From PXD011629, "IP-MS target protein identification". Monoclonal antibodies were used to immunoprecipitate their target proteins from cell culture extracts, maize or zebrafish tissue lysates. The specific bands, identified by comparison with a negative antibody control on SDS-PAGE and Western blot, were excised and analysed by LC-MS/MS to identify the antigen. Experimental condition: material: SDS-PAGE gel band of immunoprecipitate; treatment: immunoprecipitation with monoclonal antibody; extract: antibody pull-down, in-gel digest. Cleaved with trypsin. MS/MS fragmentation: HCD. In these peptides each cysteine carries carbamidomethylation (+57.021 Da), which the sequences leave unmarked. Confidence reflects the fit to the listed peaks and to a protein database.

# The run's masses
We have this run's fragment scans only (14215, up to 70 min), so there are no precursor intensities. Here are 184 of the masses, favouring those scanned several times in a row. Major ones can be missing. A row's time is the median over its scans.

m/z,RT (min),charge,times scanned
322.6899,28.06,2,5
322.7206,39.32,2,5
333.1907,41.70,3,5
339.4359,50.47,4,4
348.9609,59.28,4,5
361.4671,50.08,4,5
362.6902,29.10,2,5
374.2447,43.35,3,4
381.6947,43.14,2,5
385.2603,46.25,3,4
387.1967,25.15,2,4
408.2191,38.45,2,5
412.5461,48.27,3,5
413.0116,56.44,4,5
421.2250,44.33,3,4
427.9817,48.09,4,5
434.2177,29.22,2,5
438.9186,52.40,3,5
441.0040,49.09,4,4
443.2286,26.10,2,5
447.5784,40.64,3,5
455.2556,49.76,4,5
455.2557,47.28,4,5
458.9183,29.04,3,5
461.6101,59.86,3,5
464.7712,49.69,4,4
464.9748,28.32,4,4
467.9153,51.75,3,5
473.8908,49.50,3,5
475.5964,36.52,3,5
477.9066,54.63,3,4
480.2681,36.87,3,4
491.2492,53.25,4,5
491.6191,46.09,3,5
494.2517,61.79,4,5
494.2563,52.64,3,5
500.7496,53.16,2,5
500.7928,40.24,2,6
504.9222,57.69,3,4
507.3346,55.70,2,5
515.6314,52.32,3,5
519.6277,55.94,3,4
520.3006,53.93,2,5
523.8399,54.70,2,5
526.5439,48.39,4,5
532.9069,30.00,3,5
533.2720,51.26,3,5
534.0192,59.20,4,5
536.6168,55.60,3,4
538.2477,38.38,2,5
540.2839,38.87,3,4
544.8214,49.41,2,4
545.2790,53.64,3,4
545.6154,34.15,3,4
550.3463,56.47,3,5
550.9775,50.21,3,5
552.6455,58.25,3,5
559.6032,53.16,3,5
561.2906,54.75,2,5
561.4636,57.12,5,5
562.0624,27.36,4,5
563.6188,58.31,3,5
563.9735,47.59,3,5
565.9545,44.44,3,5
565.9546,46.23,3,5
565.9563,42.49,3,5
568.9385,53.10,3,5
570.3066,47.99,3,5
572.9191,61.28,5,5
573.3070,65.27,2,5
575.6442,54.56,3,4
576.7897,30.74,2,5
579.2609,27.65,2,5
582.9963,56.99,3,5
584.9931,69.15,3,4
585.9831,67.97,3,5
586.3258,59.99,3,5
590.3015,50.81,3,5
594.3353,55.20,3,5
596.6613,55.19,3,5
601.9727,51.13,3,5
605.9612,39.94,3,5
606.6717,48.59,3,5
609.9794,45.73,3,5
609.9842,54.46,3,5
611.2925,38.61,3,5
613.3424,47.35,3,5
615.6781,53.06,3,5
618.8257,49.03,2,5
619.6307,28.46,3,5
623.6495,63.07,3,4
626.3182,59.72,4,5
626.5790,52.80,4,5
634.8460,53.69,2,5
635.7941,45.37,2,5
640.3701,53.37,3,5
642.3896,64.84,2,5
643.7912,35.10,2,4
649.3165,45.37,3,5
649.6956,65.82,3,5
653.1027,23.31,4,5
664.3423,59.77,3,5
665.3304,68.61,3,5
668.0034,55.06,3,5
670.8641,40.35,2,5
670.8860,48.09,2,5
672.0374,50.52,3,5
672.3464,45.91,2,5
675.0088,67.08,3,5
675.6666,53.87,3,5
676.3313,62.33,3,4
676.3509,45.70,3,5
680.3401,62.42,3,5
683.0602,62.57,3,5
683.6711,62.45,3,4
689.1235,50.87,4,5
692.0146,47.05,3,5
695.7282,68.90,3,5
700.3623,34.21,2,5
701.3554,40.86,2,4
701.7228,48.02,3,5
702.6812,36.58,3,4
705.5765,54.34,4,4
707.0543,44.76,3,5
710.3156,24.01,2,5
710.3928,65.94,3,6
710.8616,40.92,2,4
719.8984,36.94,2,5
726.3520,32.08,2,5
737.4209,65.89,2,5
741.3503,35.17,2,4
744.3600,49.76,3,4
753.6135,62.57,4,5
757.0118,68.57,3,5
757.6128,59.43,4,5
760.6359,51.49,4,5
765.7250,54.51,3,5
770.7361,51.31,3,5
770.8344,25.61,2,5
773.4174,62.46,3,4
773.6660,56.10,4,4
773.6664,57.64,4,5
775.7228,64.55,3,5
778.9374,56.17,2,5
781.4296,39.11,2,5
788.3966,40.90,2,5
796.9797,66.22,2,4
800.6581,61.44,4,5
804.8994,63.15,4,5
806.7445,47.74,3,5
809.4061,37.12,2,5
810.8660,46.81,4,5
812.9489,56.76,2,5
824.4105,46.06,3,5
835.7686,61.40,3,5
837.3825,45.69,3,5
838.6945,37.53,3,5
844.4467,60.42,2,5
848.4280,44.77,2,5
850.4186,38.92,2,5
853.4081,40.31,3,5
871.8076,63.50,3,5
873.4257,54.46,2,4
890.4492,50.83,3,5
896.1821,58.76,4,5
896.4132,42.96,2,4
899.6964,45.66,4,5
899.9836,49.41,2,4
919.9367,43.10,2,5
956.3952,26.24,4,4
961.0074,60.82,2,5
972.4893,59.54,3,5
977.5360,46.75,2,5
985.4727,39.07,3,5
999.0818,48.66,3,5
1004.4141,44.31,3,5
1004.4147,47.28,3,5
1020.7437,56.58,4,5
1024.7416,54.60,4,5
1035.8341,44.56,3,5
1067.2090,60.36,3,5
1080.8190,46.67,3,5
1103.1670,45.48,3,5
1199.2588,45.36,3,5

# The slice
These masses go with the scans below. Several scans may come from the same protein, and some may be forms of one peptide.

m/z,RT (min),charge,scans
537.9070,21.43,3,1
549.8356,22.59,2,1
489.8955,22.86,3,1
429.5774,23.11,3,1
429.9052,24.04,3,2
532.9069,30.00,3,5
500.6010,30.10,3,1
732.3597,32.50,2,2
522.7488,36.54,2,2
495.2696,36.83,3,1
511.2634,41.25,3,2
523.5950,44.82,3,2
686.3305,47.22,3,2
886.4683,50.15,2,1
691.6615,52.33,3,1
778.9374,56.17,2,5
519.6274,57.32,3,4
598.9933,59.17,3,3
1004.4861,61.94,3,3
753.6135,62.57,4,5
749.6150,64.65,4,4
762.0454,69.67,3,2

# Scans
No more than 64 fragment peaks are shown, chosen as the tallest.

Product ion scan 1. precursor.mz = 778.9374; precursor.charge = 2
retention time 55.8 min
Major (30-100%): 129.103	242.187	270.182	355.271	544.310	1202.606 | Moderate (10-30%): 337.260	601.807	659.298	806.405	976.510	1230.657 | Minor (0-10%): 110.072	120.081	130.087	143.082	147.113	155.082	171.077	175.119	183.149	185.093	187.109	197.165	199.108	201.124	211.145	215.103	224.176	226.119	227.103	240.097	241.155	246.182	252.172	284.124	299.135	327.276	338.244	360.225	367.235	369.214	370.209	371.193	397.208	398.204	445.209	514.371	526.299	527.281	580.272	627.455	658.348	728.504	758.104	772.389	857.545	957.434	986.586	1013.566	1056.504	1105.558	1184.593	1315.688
Top hit: LKIPEGLFDPSNVK (confidence 0.99)
Source protein: Actin-like protein 6A (ACTL6A, O96019, Homo sapiens)
Annotation:
544.31 y5
1202.61 y11
129.10 y1-H2O
242.19 b2
355.27 b3
976.51 y9
337.26 b3-H2O
806.41 y7
601.81 y11++
398.20 PSNV internal
120.08 immonium F
227.10 PE internal
1105.56 y10
284.12 PEG internal
1315.69 y12
397.21 IPEG internal
199.11 PE-CO internal
147.11 y1
299.14 PSN internal
183.15 IP-CO internal
1184.59 y11-H2O
526.30 y5-H2O
1013.57 b9
185.09 PS internal
338.24 b3-NH3
224.18 b2-H2O
360.23 y3
658.35 y12++
130.09 y1-NH3
211.15 IP internal
246.18 y2
527.28 y5-NH3
367.24 b7-H2O++
327.28 a3

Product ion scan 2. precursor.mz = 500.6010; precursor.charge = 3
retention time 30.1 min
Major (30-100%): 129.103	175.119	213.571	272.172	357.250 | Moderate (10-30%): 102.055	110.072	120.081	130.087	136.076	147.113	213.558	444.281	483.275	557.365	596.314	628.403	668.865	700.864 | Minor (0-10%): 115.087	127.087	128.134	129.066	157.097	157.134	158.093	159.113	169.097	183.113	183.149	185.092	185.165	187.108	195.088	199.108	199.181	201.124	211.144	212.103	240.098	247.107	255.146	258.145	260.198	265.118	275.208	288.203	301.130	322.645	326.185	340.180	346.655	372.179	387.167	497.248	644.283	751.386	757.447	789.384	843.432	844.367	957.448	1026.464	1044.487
Top hit: VPRENM[Oxidation]EAISPLK (confidence 0.99)
Source protein: Actin-like protein 6A (ACTL6A, O96019, Homo sapiens)
Annotation:
129.10 y1-H2O
357.25 y3
147.11 y1
444.28 y4
130.09 y1-NH3
628.40 y6
557.37 y5
596.31 b5
700.86 y12++
668.87 y12-CH4SO++
102.06 immonium E
260.20 y2
644.28 PRENM[Oxidation] internal
372.18 b6++
757.45 y7
497.25 PREN internal

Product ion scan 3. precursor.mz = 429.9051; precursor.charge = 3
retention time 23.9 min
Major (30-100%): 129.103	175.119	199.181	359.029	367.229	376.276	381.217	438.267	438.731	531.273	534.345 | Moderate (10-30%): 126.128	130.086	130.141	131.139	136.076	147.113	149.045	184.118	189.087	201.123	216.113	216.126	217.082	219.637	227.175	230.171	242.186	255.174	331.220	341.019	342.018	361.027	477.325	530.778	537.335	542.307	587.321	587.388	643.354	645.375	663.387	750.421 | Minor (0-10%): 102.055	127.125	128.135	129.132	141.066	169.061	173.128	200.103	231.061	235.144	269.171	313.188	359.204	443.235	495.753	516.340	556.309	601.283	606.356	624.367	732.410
Top hit: LIANN[Deamidated]TTVERR (confidence 0.95)
Source protein: Actin-like protein 6A (ACTL6A, O96019, Homo sapiens)
Annotation:
381.22 y6++
199.18 a2
531.27 y9++
175.12 y1
438.73 y7++
331.22 y2
643.35 y5-NH3
227.18 b2
542.31 y4-NH3
495.75 y8++
102.06 immonium E
443.24 y3-NH3

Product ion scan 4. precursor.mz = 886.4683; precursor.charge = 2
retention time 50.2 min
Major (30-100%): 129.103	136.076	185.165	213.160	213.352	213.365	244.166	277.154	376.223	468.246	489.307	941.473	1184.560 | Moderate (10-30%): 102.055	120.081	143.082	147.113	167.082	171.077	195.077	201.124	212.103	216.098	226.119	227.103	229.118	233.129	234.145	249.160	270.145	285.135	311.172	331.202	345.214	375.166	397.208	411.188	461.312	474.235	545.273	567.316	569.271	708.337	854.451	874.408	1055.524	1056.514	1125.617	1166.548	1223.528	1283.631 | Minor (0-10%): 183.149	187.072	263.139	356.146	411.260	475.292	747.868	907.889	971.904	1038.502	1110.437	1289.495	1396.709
Top hit: LVYLVENPGGYVAYSK (confidence 0.99)
Source protein: Transferrin receptor protein 1 (TFRC, P02786, Homo sapiens)
Annotation:
376.22 b3
941.47 y9
213.16 b2
136.08 immonium Y
185.17 a2
277.15 YL internal
1184.56 y11
468.25 y4
129.10 y1-H2O
489.31 b4
249.16 YL-CO internal
1283.63 y12
1055.52 y10
212.10 NP internal
567.32 y5
234.15 y2
147.11 y1
397.21 y3
545.27 PGGYVA internal
375.17 PGGY internal
461.31 a4
102.06 immonium E
201.12 VE-CO internal
474.24 PGGYV internal
1166.55 y11-H2O
229.12 VE internal
1396.71 y13
263.14 VY internal
475.29 VYLV internal

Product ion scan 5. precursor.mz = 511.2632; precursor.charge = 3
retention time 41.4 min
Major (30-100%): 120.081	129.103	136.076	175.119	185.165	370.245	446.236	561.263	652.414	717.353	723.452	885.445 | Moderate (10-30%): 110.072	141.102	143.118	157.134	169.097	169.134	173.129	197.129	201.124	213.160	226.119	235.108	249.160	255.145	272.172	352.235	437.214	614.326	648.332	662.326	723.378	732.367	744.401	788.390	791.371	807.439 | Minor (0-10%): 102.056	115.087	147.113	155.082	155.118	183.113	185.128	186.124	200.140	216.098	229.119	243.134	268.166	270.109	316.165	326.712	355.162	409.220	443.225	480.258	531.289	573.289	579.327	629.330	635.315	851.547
Top hit: VIEASFPAGVDSSPR (confidence 0.99)
Source protein: Carbonic anhydrase 9 (CA9, Q16790, Homo sapiens)
Annotation:
120.08 immonium F
561.26 y5
446.24 y4
717.35 y7
185.17 a2
175.12 y1
885.45 y9
788.39 y8
255.15 y2-NH3
744.40 b7
226.12 PAG internal
272.17 y2
213.16 b2
443.23 y9++
102.06 immonium E
629.33 b6-H2O
316.17 FPA internal

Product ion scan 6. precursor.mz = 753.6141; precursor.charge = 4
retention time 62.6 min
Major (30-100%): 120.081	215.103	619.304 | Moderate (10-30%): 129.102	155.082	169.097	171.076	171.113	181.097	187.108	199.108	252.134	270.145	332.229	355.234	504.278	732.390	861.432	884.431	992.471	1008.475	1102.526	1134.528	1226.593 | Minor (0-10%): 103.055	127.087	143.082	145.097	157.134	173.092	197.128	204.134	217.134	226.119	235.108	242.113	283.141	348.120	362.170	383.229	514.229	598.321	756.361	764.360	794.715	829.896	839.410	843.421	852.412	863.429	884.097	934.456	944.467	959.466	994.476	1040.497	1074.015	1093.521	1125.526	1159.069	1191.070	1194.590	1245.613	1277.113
Top hit: VDFPTAIGMVVERDDGSTLM[Oxidation]EIDGDKGK (confidence 0.55); alternatively VDFPTAIGM[Oxidation]VVERDDGSTLMEIDGDKGK (confidence 0.40)
Source protein: Actin-like protein 6A (ACTL6A, O96019, Homo sapiens)
Annotation, assuming the first:
120.08 immonium F
215.10 b2
619.30 y6
504.28 y5
861.43 y8
1134.53 y21++
332.23 y3
270.15 PTA internal
732.39 y7
252.13 PTA-H2O internal
129.10 y1-H2O
171.11 IG internal
199.11 PT internal
884.43 y25+++ isotope
181.10 PT-H2O internal
1102.53 y21-CH4SO++
187.11 a2
155.08 TA-H2O internal
1008.48 y9
1226.59 y23++
204.13 y2
884.10 y25+++
1191.07 y22++
383.23 PTAI internal
1125.53 y21-H2O++
1040.50 y19++
1277.11 y24++
173.09 TA internal
1159.07 y22-CH4SO++
843.42 y8-H2O
362.17 b3
145.10 TA-CO internal
944.47 y9-CH4SO
1194.59 y23-CH4SO++

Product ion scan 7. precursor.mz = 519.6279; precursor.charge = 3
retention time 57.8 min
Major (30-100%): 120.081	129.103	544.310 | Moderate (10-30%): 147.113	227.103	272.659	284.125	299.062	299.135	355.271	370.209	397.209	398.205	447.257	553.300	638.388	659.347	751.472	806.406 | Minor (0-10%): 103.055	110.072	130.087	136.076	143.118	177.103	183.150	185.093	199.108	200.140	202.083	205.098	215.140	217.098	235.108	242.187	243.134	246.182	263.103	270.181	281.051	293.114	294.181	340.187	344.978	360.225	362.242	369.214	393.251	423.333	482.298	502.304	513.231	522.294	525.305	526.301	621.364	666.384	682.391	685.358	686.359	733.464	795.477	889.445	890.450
The same neutral mass as scan 1, in a different charge state, but 2 min later. Shared peaks include scan 1's b2, b3, y1, y2, y3, y5 and y7.
Top hit: LKIPEGLFDPSNVK (confidence 0.99)
Source protein: Actin-like protein 6A (ACTL6A, O96019, Homo sapiens)
Annotation:
120.08 immonium F
544.31 y5
129.10 y1-H2O
638.39 b6
272.66 y5++
299.14 PSN internal
398.21 PSNV internal
447.26 y4
284.13 PEG internal
806.41 y7
397.21 IPEG internal
227.10 PE internal
147.11 y1
751.47 b7
355.27 b3
242.19 b2
263.10 FD internal
235.11 FD-CO internal
526.30 y5-H2O
360.23 y3
130.09 y1-NH3
185.09 PS internal
246.18 y2
199.11 PE-CO internal
340.19 IPE internal
202.08 SN internal
733.46 b7-H2O
621.36 b6-NH3

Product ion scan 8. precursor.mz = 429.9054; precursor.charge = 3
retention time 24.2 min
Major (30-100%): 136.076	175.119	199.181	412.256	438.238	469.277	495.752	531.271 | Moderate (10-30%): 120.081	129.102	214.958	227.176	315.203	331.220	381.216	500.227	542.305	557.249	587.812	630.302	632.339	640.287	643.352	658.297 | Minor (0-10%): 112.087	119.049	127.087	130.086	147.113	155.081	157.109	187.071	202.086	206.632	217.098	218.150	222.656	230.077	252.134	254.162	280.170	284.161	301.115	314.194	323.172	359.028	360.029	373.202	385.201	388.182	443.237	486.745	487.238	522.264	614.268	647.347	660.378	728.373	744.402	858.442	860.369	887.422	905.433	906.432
The same precursor as scan 3 and at about the same time. A modification may sit on another residue here, which would move the fragments between the two sites. Recurring here: scan 3's b2, y1, y2, y6++, y8++ and y9++.
Top hit: LIAN[Deamidated]NTTVERR (confidence 0.98)
Source protein: Actin-like protein 6A (ACTL6A, O96019, Homo sapiens)
Annotation:
531.27 y9++
199.18 a2
438.24 y7++
175.12 y1
495.75 y8++
331.22 y2
587.81 y10++
542.31 y4-NH3
643.35 y5-NH3
227.18 b2
381.22 y6++
487.24 y8-NH3++
443.24 y3-NH3
744.40 y6-NH3
522.26 y9-H2O++
301.12 AN[Deamidated]N internal
660.38 y5
314.19 y2-NH3
112.09 immonium R-NH3
230.08 N[Deamidated]N internal
157.11 y1-H2O
187.07 AN[Deamidated] internal
858.44 y7-NH3
486.75 y8-H2O++
280.17 y4++

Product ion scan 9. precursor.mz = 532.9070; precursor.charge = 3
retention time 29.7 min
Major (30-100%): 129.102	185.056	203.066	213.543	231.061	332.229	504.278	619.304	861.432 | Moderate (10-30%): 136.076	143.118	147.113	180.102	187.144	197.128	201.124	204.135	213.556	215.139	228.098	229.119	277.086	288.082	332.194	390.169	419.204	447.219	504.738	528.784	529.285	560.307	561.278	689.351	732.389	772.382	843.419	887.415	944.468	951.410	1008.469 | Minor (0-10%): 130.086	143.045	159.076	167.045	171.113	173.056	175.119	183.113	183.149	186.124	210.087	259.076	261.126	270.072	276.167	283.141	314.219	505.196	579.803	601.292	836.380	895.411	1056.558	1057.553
Top hit: DDGSTLM[Oxidation]EIDGDKGK (confidence 0.99)
Source protein: Actin-like protein 6A (ACTL6A, O96019, Homo sapiens)
Annotation:
619.30 y6
203.07 a2
231.06 b2
129.10 y1-H2O
504.28 y5
861.43 y8
332.23 y3
732.39 y7
944.47 y9-CH4SO
1008.47 y9
204.14 y2
147.11 y1
288.08 b3
843.42 y8-H2O
504.74 y9++
390.17 LM[Oxidation]E internal
561.28 y10++
130.09 y1-NH3
1057.55 y10-CH4SO
601.29 y6-H2O
186.12 y2-H2O
505.20 M[Oxidation]EID internal
314.22 y3-H2O
270.07 b3-H2O

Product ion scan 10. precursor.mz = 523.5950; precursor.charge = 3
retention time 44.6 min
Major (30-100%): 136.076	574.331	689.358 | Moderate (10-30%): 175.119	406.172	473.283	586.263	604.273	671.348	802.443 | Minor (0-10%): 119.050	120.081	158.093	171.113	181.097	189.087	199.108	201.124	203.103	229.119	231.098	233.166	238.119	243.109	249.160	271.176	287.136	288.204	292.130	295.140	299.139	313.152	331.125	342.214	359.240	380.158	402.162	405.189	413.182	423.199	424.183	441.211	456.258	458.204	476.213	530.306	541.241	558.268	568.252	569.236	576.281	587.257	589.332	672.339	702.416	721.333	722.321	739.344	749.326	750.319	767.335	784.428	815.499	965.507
Top hit: QGGPTYYIDTNALR (confidence 0.99)
Source protein: Actin-like protein 6A (ACTL6A, O96019, Homo sapiens)
Annotation:
136.08 immonium Y
689.36 y6
574.33 y5
802.44 y7
175.12 y1
586.26 b6-H2O
604.27 b6
671.35 y6-H2O
473.28 y4
424.18 b5-NH3
359.24 y3
749.33 b7-H2O
423.20 b5-H2O
181.10 PT-H2O internal
784.43 y7-H2O
965.51 y8
402.16 DTNA internal
288.20 y2
767.34 b7
158.09 a2
271.18 y2-NH3
576.28 a6
229.12 ID internal
201.12 ID-CO internal
456.26 y4-NH3
287.14 TNA internal
441.21 b5
331.13 DTN internal
171.11 PT-CO internal
342.21 y3-NH3
199.11 PT internal
313.15 GGPT internal
243.11 b3
739.34 a7

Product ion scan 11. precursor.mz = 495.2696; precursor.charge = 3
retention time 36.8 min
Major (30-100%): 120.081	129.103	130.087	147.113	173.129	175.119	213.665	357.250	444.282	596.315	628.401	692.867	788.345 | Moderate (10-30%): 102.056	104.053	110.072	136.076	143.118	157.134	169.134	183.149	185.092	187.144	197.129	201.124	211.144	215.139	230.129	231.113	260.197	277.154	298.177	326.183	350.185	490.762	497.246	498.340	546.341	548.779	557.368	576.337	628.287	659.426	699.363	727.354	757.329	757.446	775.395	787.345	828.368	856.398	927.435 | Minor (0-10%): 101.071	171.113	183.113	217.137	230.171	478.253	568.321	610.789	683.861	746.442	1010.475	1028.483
Relative to scan 2, this peptide measures about 15.99 Da lighter. Shared peaks include that scan's b5, y1, y2, y3, y4, y5, y6 and y7. Moved by the same mass, divided by the ion's charge: that scan's y12++ to 692.87.
Top hit: VPRENMEAISPLK (confidence 0.99)
Source protein: Actin-like protein 6A (ACTL6A, O96019, Homo sapiens)
Annotation:
357.25 y3
129.10 y1-H2O
147.11 y1
444.28 y4
628.40 y6
596.32 b5
692.87 y12++
130.09 y1-NH3
727.35 b6
757.33 PRENME internal
557.37 y5
497.25 PREN internal
102.06 immonium E
260.20 y2
628.29 PRENM internal
104.05 immonium M
757.45 y7
699.36 a6
169.13 a2
197.13 b2
856.40 b7
298.18 ISP internal
927.44 b8
568.32 a5
683.86 y12-H2O++

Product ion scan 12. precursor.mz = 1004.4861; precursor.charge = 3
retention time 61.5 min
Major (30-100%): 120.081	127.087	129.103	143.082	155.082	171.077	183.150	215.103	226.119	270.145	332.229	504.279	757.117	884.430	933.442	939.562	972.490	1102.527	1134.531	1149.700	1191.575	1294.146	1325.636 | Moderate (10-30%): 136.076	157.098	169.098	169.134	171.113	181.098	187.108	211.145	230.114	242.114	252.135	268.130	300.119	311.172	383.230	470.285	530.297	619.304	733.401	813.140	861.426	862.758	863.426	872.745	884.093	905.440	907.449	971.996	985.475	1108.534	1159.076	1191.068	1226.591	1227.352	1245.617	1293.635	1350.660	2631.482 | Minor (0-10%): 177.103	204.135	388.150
Against scan 9, this peptide measures about 1414.74 Da heavier. Recurring here: scan 9's y2, y3, y5, y6 and y8.
Top hit: VDFPTAIGM[Oxidation]VVERDDGSTLMEIDGDKGK (confidence 0.90)
Source protein: Actin-like protein 6A (ACTL6A, O96019, Homo sapiens)
Annotation:
120.08 immonium F
129.10 y1-H2O
884.43 y25+++ isotope
1134.53 y21++
1325.64 y25++
270.15 PTA internal
504.28 y5
933.44 y17++
1102.53 y21-CH4SO++
215.10 b2
332.23 y3
884.09 y25+++
1159.08 y22-CH4SO++
252.14 PTA-H2O internal
1226.59 y23++
1350.66 y13
1191.07 y22++
861.43 y8
1293.64 y12
187.11 a2
383.23 PTAI internal
619.30 y6
204.14 y2

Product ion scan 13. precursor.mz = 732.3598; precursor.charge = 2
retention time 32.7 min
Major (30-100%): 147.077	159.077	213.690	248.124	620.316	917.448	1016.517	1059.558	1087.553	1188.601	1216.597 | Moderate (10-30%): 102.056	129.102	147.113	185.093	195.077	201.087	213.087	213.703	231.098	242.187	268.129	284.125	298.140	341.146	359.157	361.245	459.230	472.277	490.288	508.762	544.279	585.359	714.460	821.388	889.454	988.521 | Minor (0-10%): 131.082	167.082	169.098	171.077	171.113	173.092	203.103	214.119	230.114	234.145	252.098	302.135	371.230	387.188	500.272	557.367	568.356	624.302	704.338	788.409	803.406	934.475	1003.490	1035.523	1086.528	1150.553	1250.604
Top hit: GGVSYRPAEVAETGA (confidence 0.99)
Source protein: Carbonic anhydrase 9 (CA9, Q16790, Homo sapiens)
Annotation:
917.45 b9
1216.60 b12
1087.55 b11
1016.52 b10
1188.60 a12
248.12 y3
159.08 TG internal
147.08 y2
620.32 b6
1059.56 a11
201.09 AE internal
213.09 ET-H2O internal
988.52 a10
508.76 b10++
284.13 AET-H2O internal
544.28 b11++
889.45 a9
102.06 immonium E
459.23 b9++
231.10 ET internal
298.14 PAE internal
359.16 y4-H2O
203.10 ET-CO internal
230.11 y3-H2O
1250.60 y12
214.12 b3
302.14 AET internal
171.11 VA internal
169.10 PA internal
788.41 b8
173.09 AE-CO internal
131.08 TG-CO internal

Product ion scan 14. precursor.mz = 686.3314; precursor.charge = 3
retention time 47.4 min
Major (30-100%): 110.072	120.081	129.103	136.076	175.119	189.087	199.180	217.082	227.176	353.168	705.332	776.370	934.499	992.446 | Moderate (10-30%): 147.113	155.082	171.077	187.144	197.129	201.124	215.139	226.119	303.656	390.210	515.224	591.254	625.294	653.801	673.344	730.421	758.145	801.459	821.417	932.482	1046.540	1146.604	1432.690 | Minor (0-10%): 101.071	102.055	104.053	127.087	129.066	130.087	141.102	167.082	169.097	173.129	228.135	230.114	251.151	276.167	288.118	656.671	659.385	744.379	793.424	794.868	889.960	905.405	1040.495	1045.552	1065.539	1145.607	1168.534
Top hit: SEASLHPVLMSEAPW[Dioxidation]NTR (confidence 0.90)
Source protein: Actin-like protein 6A (ACTL6A, O96019, Homo sapiens)
Annotation:
705.33 y5
110.07 immonium H
175.12 y1
217.08 b2
776.37 y6
189.09 a2
934.50 b9
353.17 y5++
992.45 y8
625.29 b6
821.42 b8
390.21 y3
201.12 SL internal
591.25 y4-NH3
1432.69 y12
197.13 PV internal
251.15 LH internal
173.13 SL-CO internal
1065.54 b10
169.10 AP internal
102.06 immonium E
793.42 a8
104.05 immonium M
288.12 b3
905.41 y7
276.17 y2
141.10 AP-CO internal

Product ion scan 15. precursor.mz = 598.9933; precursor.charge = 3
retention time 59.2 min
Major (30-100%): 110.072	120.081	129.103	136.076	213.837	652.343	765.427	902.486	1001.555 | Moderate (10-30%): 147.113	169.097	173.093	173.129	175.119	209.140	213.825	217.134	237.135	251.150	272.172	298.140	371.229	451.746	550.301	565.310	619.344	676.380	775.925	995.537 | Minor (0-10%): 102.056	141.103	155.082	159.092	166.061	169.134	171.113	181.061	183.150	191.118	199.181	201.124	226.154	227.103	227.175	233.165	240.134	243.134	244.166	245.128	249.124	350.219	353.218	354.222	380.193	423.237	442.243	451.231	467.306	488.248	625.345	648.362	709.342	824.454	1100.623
Top hit: FPAEIHVVHLSTAFAR (confidence 0.99)
Source protein: Carbonic anhydrase 9 (CA9, Q16790, Homo sapiens)
Annotation:
120.08 immonium F
110.07 immonium H
902.49 y8
652.34 y6
1001.56 y9
765.43 y7
175.12 y1
173.13 LS-CO internal
775.93 y14++
619.34 y11++
298.14 PAE internal
217.13 a2
251.15 IH internal
451.75 y8++
173.09 TA internal
169.10 PA internal
209.14 HV-CO internal
237.14 HV internal
565.31 y5
201.12 LS internal
1100.62 y10
102.06 immonium E
141.10 PA-CO internal
155.08 TA-H2O internal
824.45 y15++
350.22 IHV internal
245.13 b2
243.13 EI internal
451.23 AEIH internal
380.19 EIH internal

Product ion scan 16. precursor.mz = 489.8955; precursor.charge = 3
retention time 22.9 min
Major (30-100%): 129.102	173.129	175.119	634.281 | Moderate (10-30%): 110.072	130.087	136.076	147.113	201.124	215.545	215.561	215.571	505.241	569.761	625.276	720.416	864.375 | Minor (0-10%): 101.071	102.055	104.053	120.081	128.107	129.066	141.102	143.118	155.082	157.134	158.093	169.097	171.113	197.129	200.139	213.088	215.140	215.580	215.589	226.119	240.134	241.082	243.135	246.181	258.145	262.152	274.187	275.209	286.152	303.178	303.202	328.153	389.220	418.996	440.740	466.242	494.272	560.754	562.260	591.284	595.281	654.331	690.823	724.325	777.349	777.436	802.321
Top hit: SIEEREEEYQR (confidence 0.99)
Source protein: R3H domain-containing protein 1 (R3HDM1, Q15032, Homo sapiens) (or a close relative)
Annotation:
173.13 a2
634.28 y9++
175.12 y1
201.12 b2
136.08 immonium Y
569.76 y8++
505.24 y7++
625.28 y9-H2O++
466.24 y3
158.09 y1-NH3
101.07 immonium Q
102.06 immonium E
286.15 y2-NH3
595.28 y4
724.33 y5
243.14 IE internal
303.18 y2
690.82 y10++
560.75 y8-H2O++
215.14 IE-CO internal

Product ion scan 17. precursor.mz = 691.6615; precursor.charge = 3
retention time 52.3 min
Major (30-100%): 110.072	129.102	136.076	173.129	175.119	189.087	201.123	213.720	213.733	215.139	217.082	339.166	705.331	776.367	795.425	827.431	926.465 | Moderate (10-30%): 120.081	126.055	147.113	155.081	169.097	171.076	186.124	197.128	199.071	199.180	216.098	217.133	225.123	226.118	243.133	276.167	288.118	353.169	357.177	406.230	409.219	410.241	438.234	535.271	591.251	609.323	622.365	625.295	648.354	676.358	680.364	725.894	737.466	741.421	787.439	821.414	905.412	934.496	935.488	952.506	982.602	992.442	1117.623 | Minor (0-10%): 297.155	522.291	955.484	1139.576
Relative to scan 14, the neutral mass is about 15.99 Da heavier. Shared peaks include that scan's b9, y1, y2, y5, y5++, y6, y7 and y8.
Top hit: SEASLHPVLM[Oxidation]SEAPW[Dioxidation]NTR (confidence 0.85)
Source protein: Actin-like protein 6A (ACTL6A, O96019, Homo sapiens)
Annotation:
705.33 y5
217.08 b2
776.37 y6
189.09 a2
110.07 immonium H
175.12 y1
625.30 b6
992.44 y8
353.17 y5++
934.50 b9
591.25 y4-NH3
821.41 b8
276.17 y2
288.12 b3
409.22 ASLH internal
905.41 y7
199.07 b2-H2O

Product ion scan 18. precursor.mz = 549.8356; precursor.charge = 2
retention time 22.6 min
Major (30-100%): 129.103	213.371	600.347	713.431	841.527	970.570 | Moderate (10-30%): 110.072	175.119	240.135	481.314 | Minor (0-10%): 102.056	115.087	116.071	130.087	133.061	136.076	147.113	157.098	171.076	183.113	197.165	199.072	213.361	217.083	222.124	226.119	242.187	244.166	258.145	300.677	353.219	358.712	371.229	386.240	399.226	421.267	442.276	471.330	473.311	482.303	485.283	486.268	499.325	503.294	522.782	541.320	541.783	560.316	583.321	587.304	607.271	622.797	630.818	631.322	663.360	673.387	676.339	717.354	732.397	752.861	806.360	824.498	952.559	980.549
Top hit: KEKLPQVTR (confidence 0.99)
Source protein: Actin-like protein 6A (ACTL6A, O96019, Homo sapiens)
Annotation:
600.35 y5
841.53 y7
970.57 y8
713.43 y6
240.14 b2-H2O
175.12 y1
481.31 b4-H2O
258.15 b2
226.12 PQ internal
499.33 b4
371.23 EKL internal
541.32 p-NH3++
485.28 y4-H2O
421.27 y7++
300.68 y5++
386.24 b3
471.33 a4
583.32 y5-NH3
353.22 EKL-H2O internal
242.19 KL internal
486.27 y4-NH3
102.06 immonium E
482.30 b4-NH3
824.50 y7-NH3
503.29 y4
952.56 y8-H2O

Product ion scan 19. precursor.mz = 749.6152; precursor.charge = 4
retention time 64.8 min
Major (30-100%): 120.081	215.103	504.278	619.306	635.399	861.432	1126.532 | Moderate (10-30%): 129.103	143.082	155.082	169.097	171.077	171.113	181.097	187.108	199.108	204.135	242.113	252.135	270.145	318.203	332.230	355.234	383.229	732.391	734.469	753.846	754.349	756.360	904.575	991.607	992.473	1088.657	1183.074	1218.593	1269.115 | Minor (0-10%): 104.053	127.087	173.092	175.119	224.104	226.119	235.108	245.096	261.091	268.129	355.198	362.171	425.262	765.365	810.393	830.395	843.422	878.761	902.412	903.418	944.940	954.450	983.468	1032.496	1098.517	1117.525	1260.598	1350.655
Against scan 12, this peptide measures about 16.00 Da lighter. Recurring here: that scan's b2, y2, y3, y5, y6, y8 and y13. Shifted by that mass, divided by the ion's charge: scan 12's y21++ to 1126.53, y22++ to 1183.07, y23++ to 1218.59, y25+++ to 878.76.
Top hit: VDFPTAIGMVVERDDGSTLMEIDGDKGK (confidence 0.99)
Source protein: Actin-like protein 6A (ACTL6A, O96019, Homo sapiens)
Annotation:
120.08 immonium F
1126.53 y21++
504.28 y5
215.10 b2
619.31 y6
861.43 y8
732.39 y7
270.15 PTA internal
992.47 y9
252.14 PTA-H2O internal
332.23 y3
129.10 y1-H2O
187.11 a2
171.11 IG internal
199.11 PT internal
181.10 PT-H2O internal
1183.07 y22++
1269.12 y24++
1218.59 y23++
155.08 TA-H2O internal
383.23 PTAI internal
204.14 y2
1032.50 y19++
104.05 immonium M
1260.60 y24-NH3++
843.42 y8-H2O
261.09 ME internal
878.76 y25+++
173.09 TA internal
1117.53 y21-H2O++
1350.66 y13
362.17 b3

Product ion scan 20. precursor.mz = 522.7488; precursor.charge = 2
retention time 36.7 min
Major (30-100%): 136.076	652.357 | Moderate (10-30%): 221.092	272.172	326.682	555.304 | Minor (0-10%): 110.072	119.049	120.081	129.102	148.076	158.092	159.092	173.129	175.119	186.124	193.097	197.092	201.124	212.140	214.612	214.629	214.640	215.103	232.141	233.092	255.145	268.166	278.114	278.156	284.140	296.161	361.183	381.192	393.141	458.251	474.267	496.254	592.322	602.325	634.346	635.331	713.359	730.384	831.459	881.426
Top hit: YGGDPPWPR (confidence 0.99)
Source protein: Carbonic anhydrase 9 (CA9, Q16790, Homo sapiens)
Annotation:
652.36 y5
136.08 immonium Y
555.30 y4
221.09 b2
326.68 y5++
272.17 y2
278.16 y4++
175.12 y1
278.11 b3
635.33 y5-NH3
193.10 a2
393.14 b4
881.43 y8
458.25 y3
255.15 y2-NH3
381.19 PPW internal
159.09 immonium W
284.14 PW internal
158.09 y1-NH3

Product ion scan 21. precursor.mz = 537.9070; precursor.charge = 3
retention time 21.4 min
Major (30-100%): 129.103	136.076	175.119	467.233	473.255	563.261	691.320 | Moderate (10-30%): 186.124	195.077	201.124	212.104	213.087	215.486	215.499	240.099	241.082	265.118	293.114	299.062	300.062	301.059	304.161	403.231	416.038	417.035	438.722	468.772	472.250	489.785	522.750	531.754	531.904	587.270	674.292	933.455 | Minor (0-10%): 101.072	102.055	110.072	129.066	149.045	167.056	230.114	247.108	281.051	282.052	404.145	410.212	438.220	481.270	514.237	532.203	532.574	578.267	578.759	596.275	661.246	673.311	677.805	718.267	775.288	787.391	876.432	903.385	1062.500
Top hit: QEYEEGGKQCVER (confidence 0.99)
Source protein: Actin-like protein 6A (ACTL6A, O96019, Homo sapiens) (or a close relative)
Annotation:
136.08 immonium Y
691.32 y5
563.26 y4
175.12 y1
467.23 y8++
522.75 y9-H2O++
587.27 y10-H2O++
240.10 b2-H2O
293.11 EY internal
531.75 y9++
933.46 y8
531.90 p-H2O+++
265.12 EY-CO internal
674.29 y5-NH3
241.08 b2-NH3
403.23 y3
304.16 y2
186.12 GK internal
438.72 y7++
596.28 y10++
677.81 y11++
102.06 immonium E
775.29 b7-H2O
230.11 a2
410.21 y6++
661.25 b5-H2O
532.20 b4-H2O
876.43 y7
1062.50 y9
673.31 y5-H2O
404.15 b3-NH3
903.39 b8-H2O
101.07 a1
718.27 b6-H2O

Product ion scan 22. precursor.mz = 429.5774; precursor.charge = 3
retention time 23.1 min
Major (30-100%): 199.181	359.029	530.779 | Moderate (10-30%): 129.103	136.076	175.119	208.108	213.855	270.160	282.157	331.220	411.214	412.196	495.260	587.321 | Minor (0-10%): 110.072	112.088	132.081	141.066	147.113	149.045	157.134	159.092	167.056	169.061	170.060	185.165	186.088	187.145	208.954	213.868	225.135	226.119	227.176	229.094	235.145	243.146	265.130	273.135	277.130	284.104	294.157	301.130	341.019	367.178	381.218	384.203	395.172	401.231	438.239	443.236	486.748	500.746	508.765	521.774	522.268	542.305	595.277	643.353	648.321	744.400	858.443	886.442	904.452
Relative to scan 3, the neutral mass is about 0.98 Da lighter. Shared peaks include that scan's b2, y1, y2 and y6++. Shifted by that mass, divided by the ion's charge: that scan's y7++ to 438.24, y8++ to 495.26, y9++ to 530.78.
Top hit: LIANNTTVERR (confidence 0.99)
Source protein: Actin-like protein 6A (ACTL6A, O96019, Homo sapiens)
Annotation:
530.78 y9++
199.18 a2
175.12 y1
587.32 y10++
495.26 y8++
331.22 y2
522.27 y9-NH3++
643.35 y5-NH3
186.09 AN internal
227.18 b2
858.44 y7-NH3
542.31 y4-NH3
521.77 y9-H2O++
438.24 y7++
443.24 y3-NH3
744.40 y6-NH3
486.75 y8-NH3++
381.22 y6++
229.09 NN internal
112.09 immonium R-NH3

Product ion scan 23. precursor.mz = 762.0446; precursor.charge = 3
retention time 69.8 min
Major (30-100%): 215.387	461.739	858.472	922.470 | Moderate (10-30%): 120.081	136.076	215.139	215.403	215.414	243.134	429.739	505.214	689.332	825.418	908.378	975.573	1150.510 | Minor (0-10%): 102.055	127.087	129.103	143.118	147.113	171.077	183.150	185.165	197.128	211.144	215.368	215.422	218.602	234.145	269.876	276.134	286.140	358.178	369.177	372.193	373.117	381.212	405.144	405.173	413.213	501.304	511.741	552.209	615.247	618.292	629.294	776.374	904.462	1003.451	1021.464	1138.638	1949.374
Top hit: ELFQEM[Oxidation]NIELVPPYM[Oxidation]IASK (confidence 0.90)
Source protein: Actin-like protein 6A (ACTL6A, O96019, Homo sapiens)
Annotation:
922.47 y8
858.47 y8-CH4SO
461.74 y8++
120.08 immonium F
825.42 y7
908.38 b7
429.74 y8-CH4SO++
136.08 immonium Y
1150.51 b9
689.33 PPYM[Oxidation]IA internal
243.13 b2
505.21 PPYM[Oxidation] internal
215.14 a2
1003.45 b8-H2O
1021.46 b8
372.19 b3-H2O
618.29 PPYM[Oxidation]I internal
629.29 b5-H2O
276.13 FQ internal
102.06 a1
197.13 VP internal
147.11 y1
904.46 y8-H2O
405.14 QEM[Oxidation] internal
413.21 y7++
129.10 y1-H2O
234.15 y2
501.30 y5-CH4SO
552.21 FQEM[Oxidation] internal
381.21 y7-CH4SO++
358.18 PPY internal

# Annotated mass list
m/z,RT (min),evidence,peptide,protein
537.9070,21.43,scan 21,QEYEEGGKQCVER,ACTL6A (or a close relative)
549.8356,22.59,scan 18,KEKLPQVTR,ACTL6A
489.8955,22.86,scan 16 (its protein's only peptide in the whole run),SIEEREEEYQR,R3HDM1 (or a close relative) (rests on one peptide)
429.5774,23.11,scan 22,LIANNTTVERR,ACTL6A
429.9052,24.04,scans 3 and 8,LIAN[Deamidated]NTTVERR,ACTL6A
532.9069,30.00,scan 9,DDGSTLM[Oxidation]EIDGDKGK,ACTL6A
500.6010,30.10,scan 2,VPRENM[Oxidation]EAISPLK,ACTL6A
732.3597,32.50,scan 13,GGVSYRPAEVAETGA,CA9
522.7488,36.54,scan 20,YGGDPPWPR,CA9
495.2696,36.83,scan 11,VPRENMEAISPLK,ACTL6A
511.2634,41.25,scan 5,VIEASFPAGVDSSPR,CA9
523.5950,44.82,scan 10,QGGPTYYIDTNALR,ACTL6A
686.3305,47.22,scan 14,SEASLHPVLMSEAPW[Dioxidation]NTR,ACTL6A
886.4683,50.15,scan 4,LVYLVENPGGYVAYSK,TFRC
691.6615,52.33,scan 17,SEASLHPVLM[Oxidation]SEAPW[Dioxidation]NTR,ACTL6A
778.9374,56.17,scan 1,LKIPEGLFDPSNVK,ACTL6A
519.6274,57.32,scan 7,LKIPEGLFDPSNVK,ACTL6A
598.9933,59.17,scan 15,FPAEIHVVHLSTAFAR,CA9
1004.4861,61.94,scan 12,VDFPTAIGM[Oxidation]VVERDDGSTLMEIDGDKGK,ACTL6A
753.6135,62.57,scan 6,VDFPTAIGMVVERDDGSTLM[Oxidation]EIDGDKGK (site uncertain),ACTL6A
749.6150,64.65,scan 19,VDFPTAIGMVVERDDGSTLMEIDGDKGK,ACTL6A
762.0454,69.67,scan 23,ELFQEM[Oxidation]NIELVPPYM[Oxidation]IASK,ACTL6A

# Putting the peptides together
- Scans 1, 2, 3, 6, 7, 8, 9, 10, 11, 12, 14, 17, 18, 19, 21, 22 and 23: 10 peptides of Actin-like protein 6A (ACTL6A, O96019, Homo sapiens). These scans cover residues 35-89, 113-130, 208-226, 240-248, 302-315, 380-390 and 414-426 of its 429 residues. 1 of the peptides could also come from a close relative.
- Scans 5, 13, 15 and 20: 4 peptides of Carbonic anhydrase 9 (CA9, Q16790, Homo sapiens). These scans cover residues 143-151, 246-261, 385-399 and 445-459 of its 459 residues.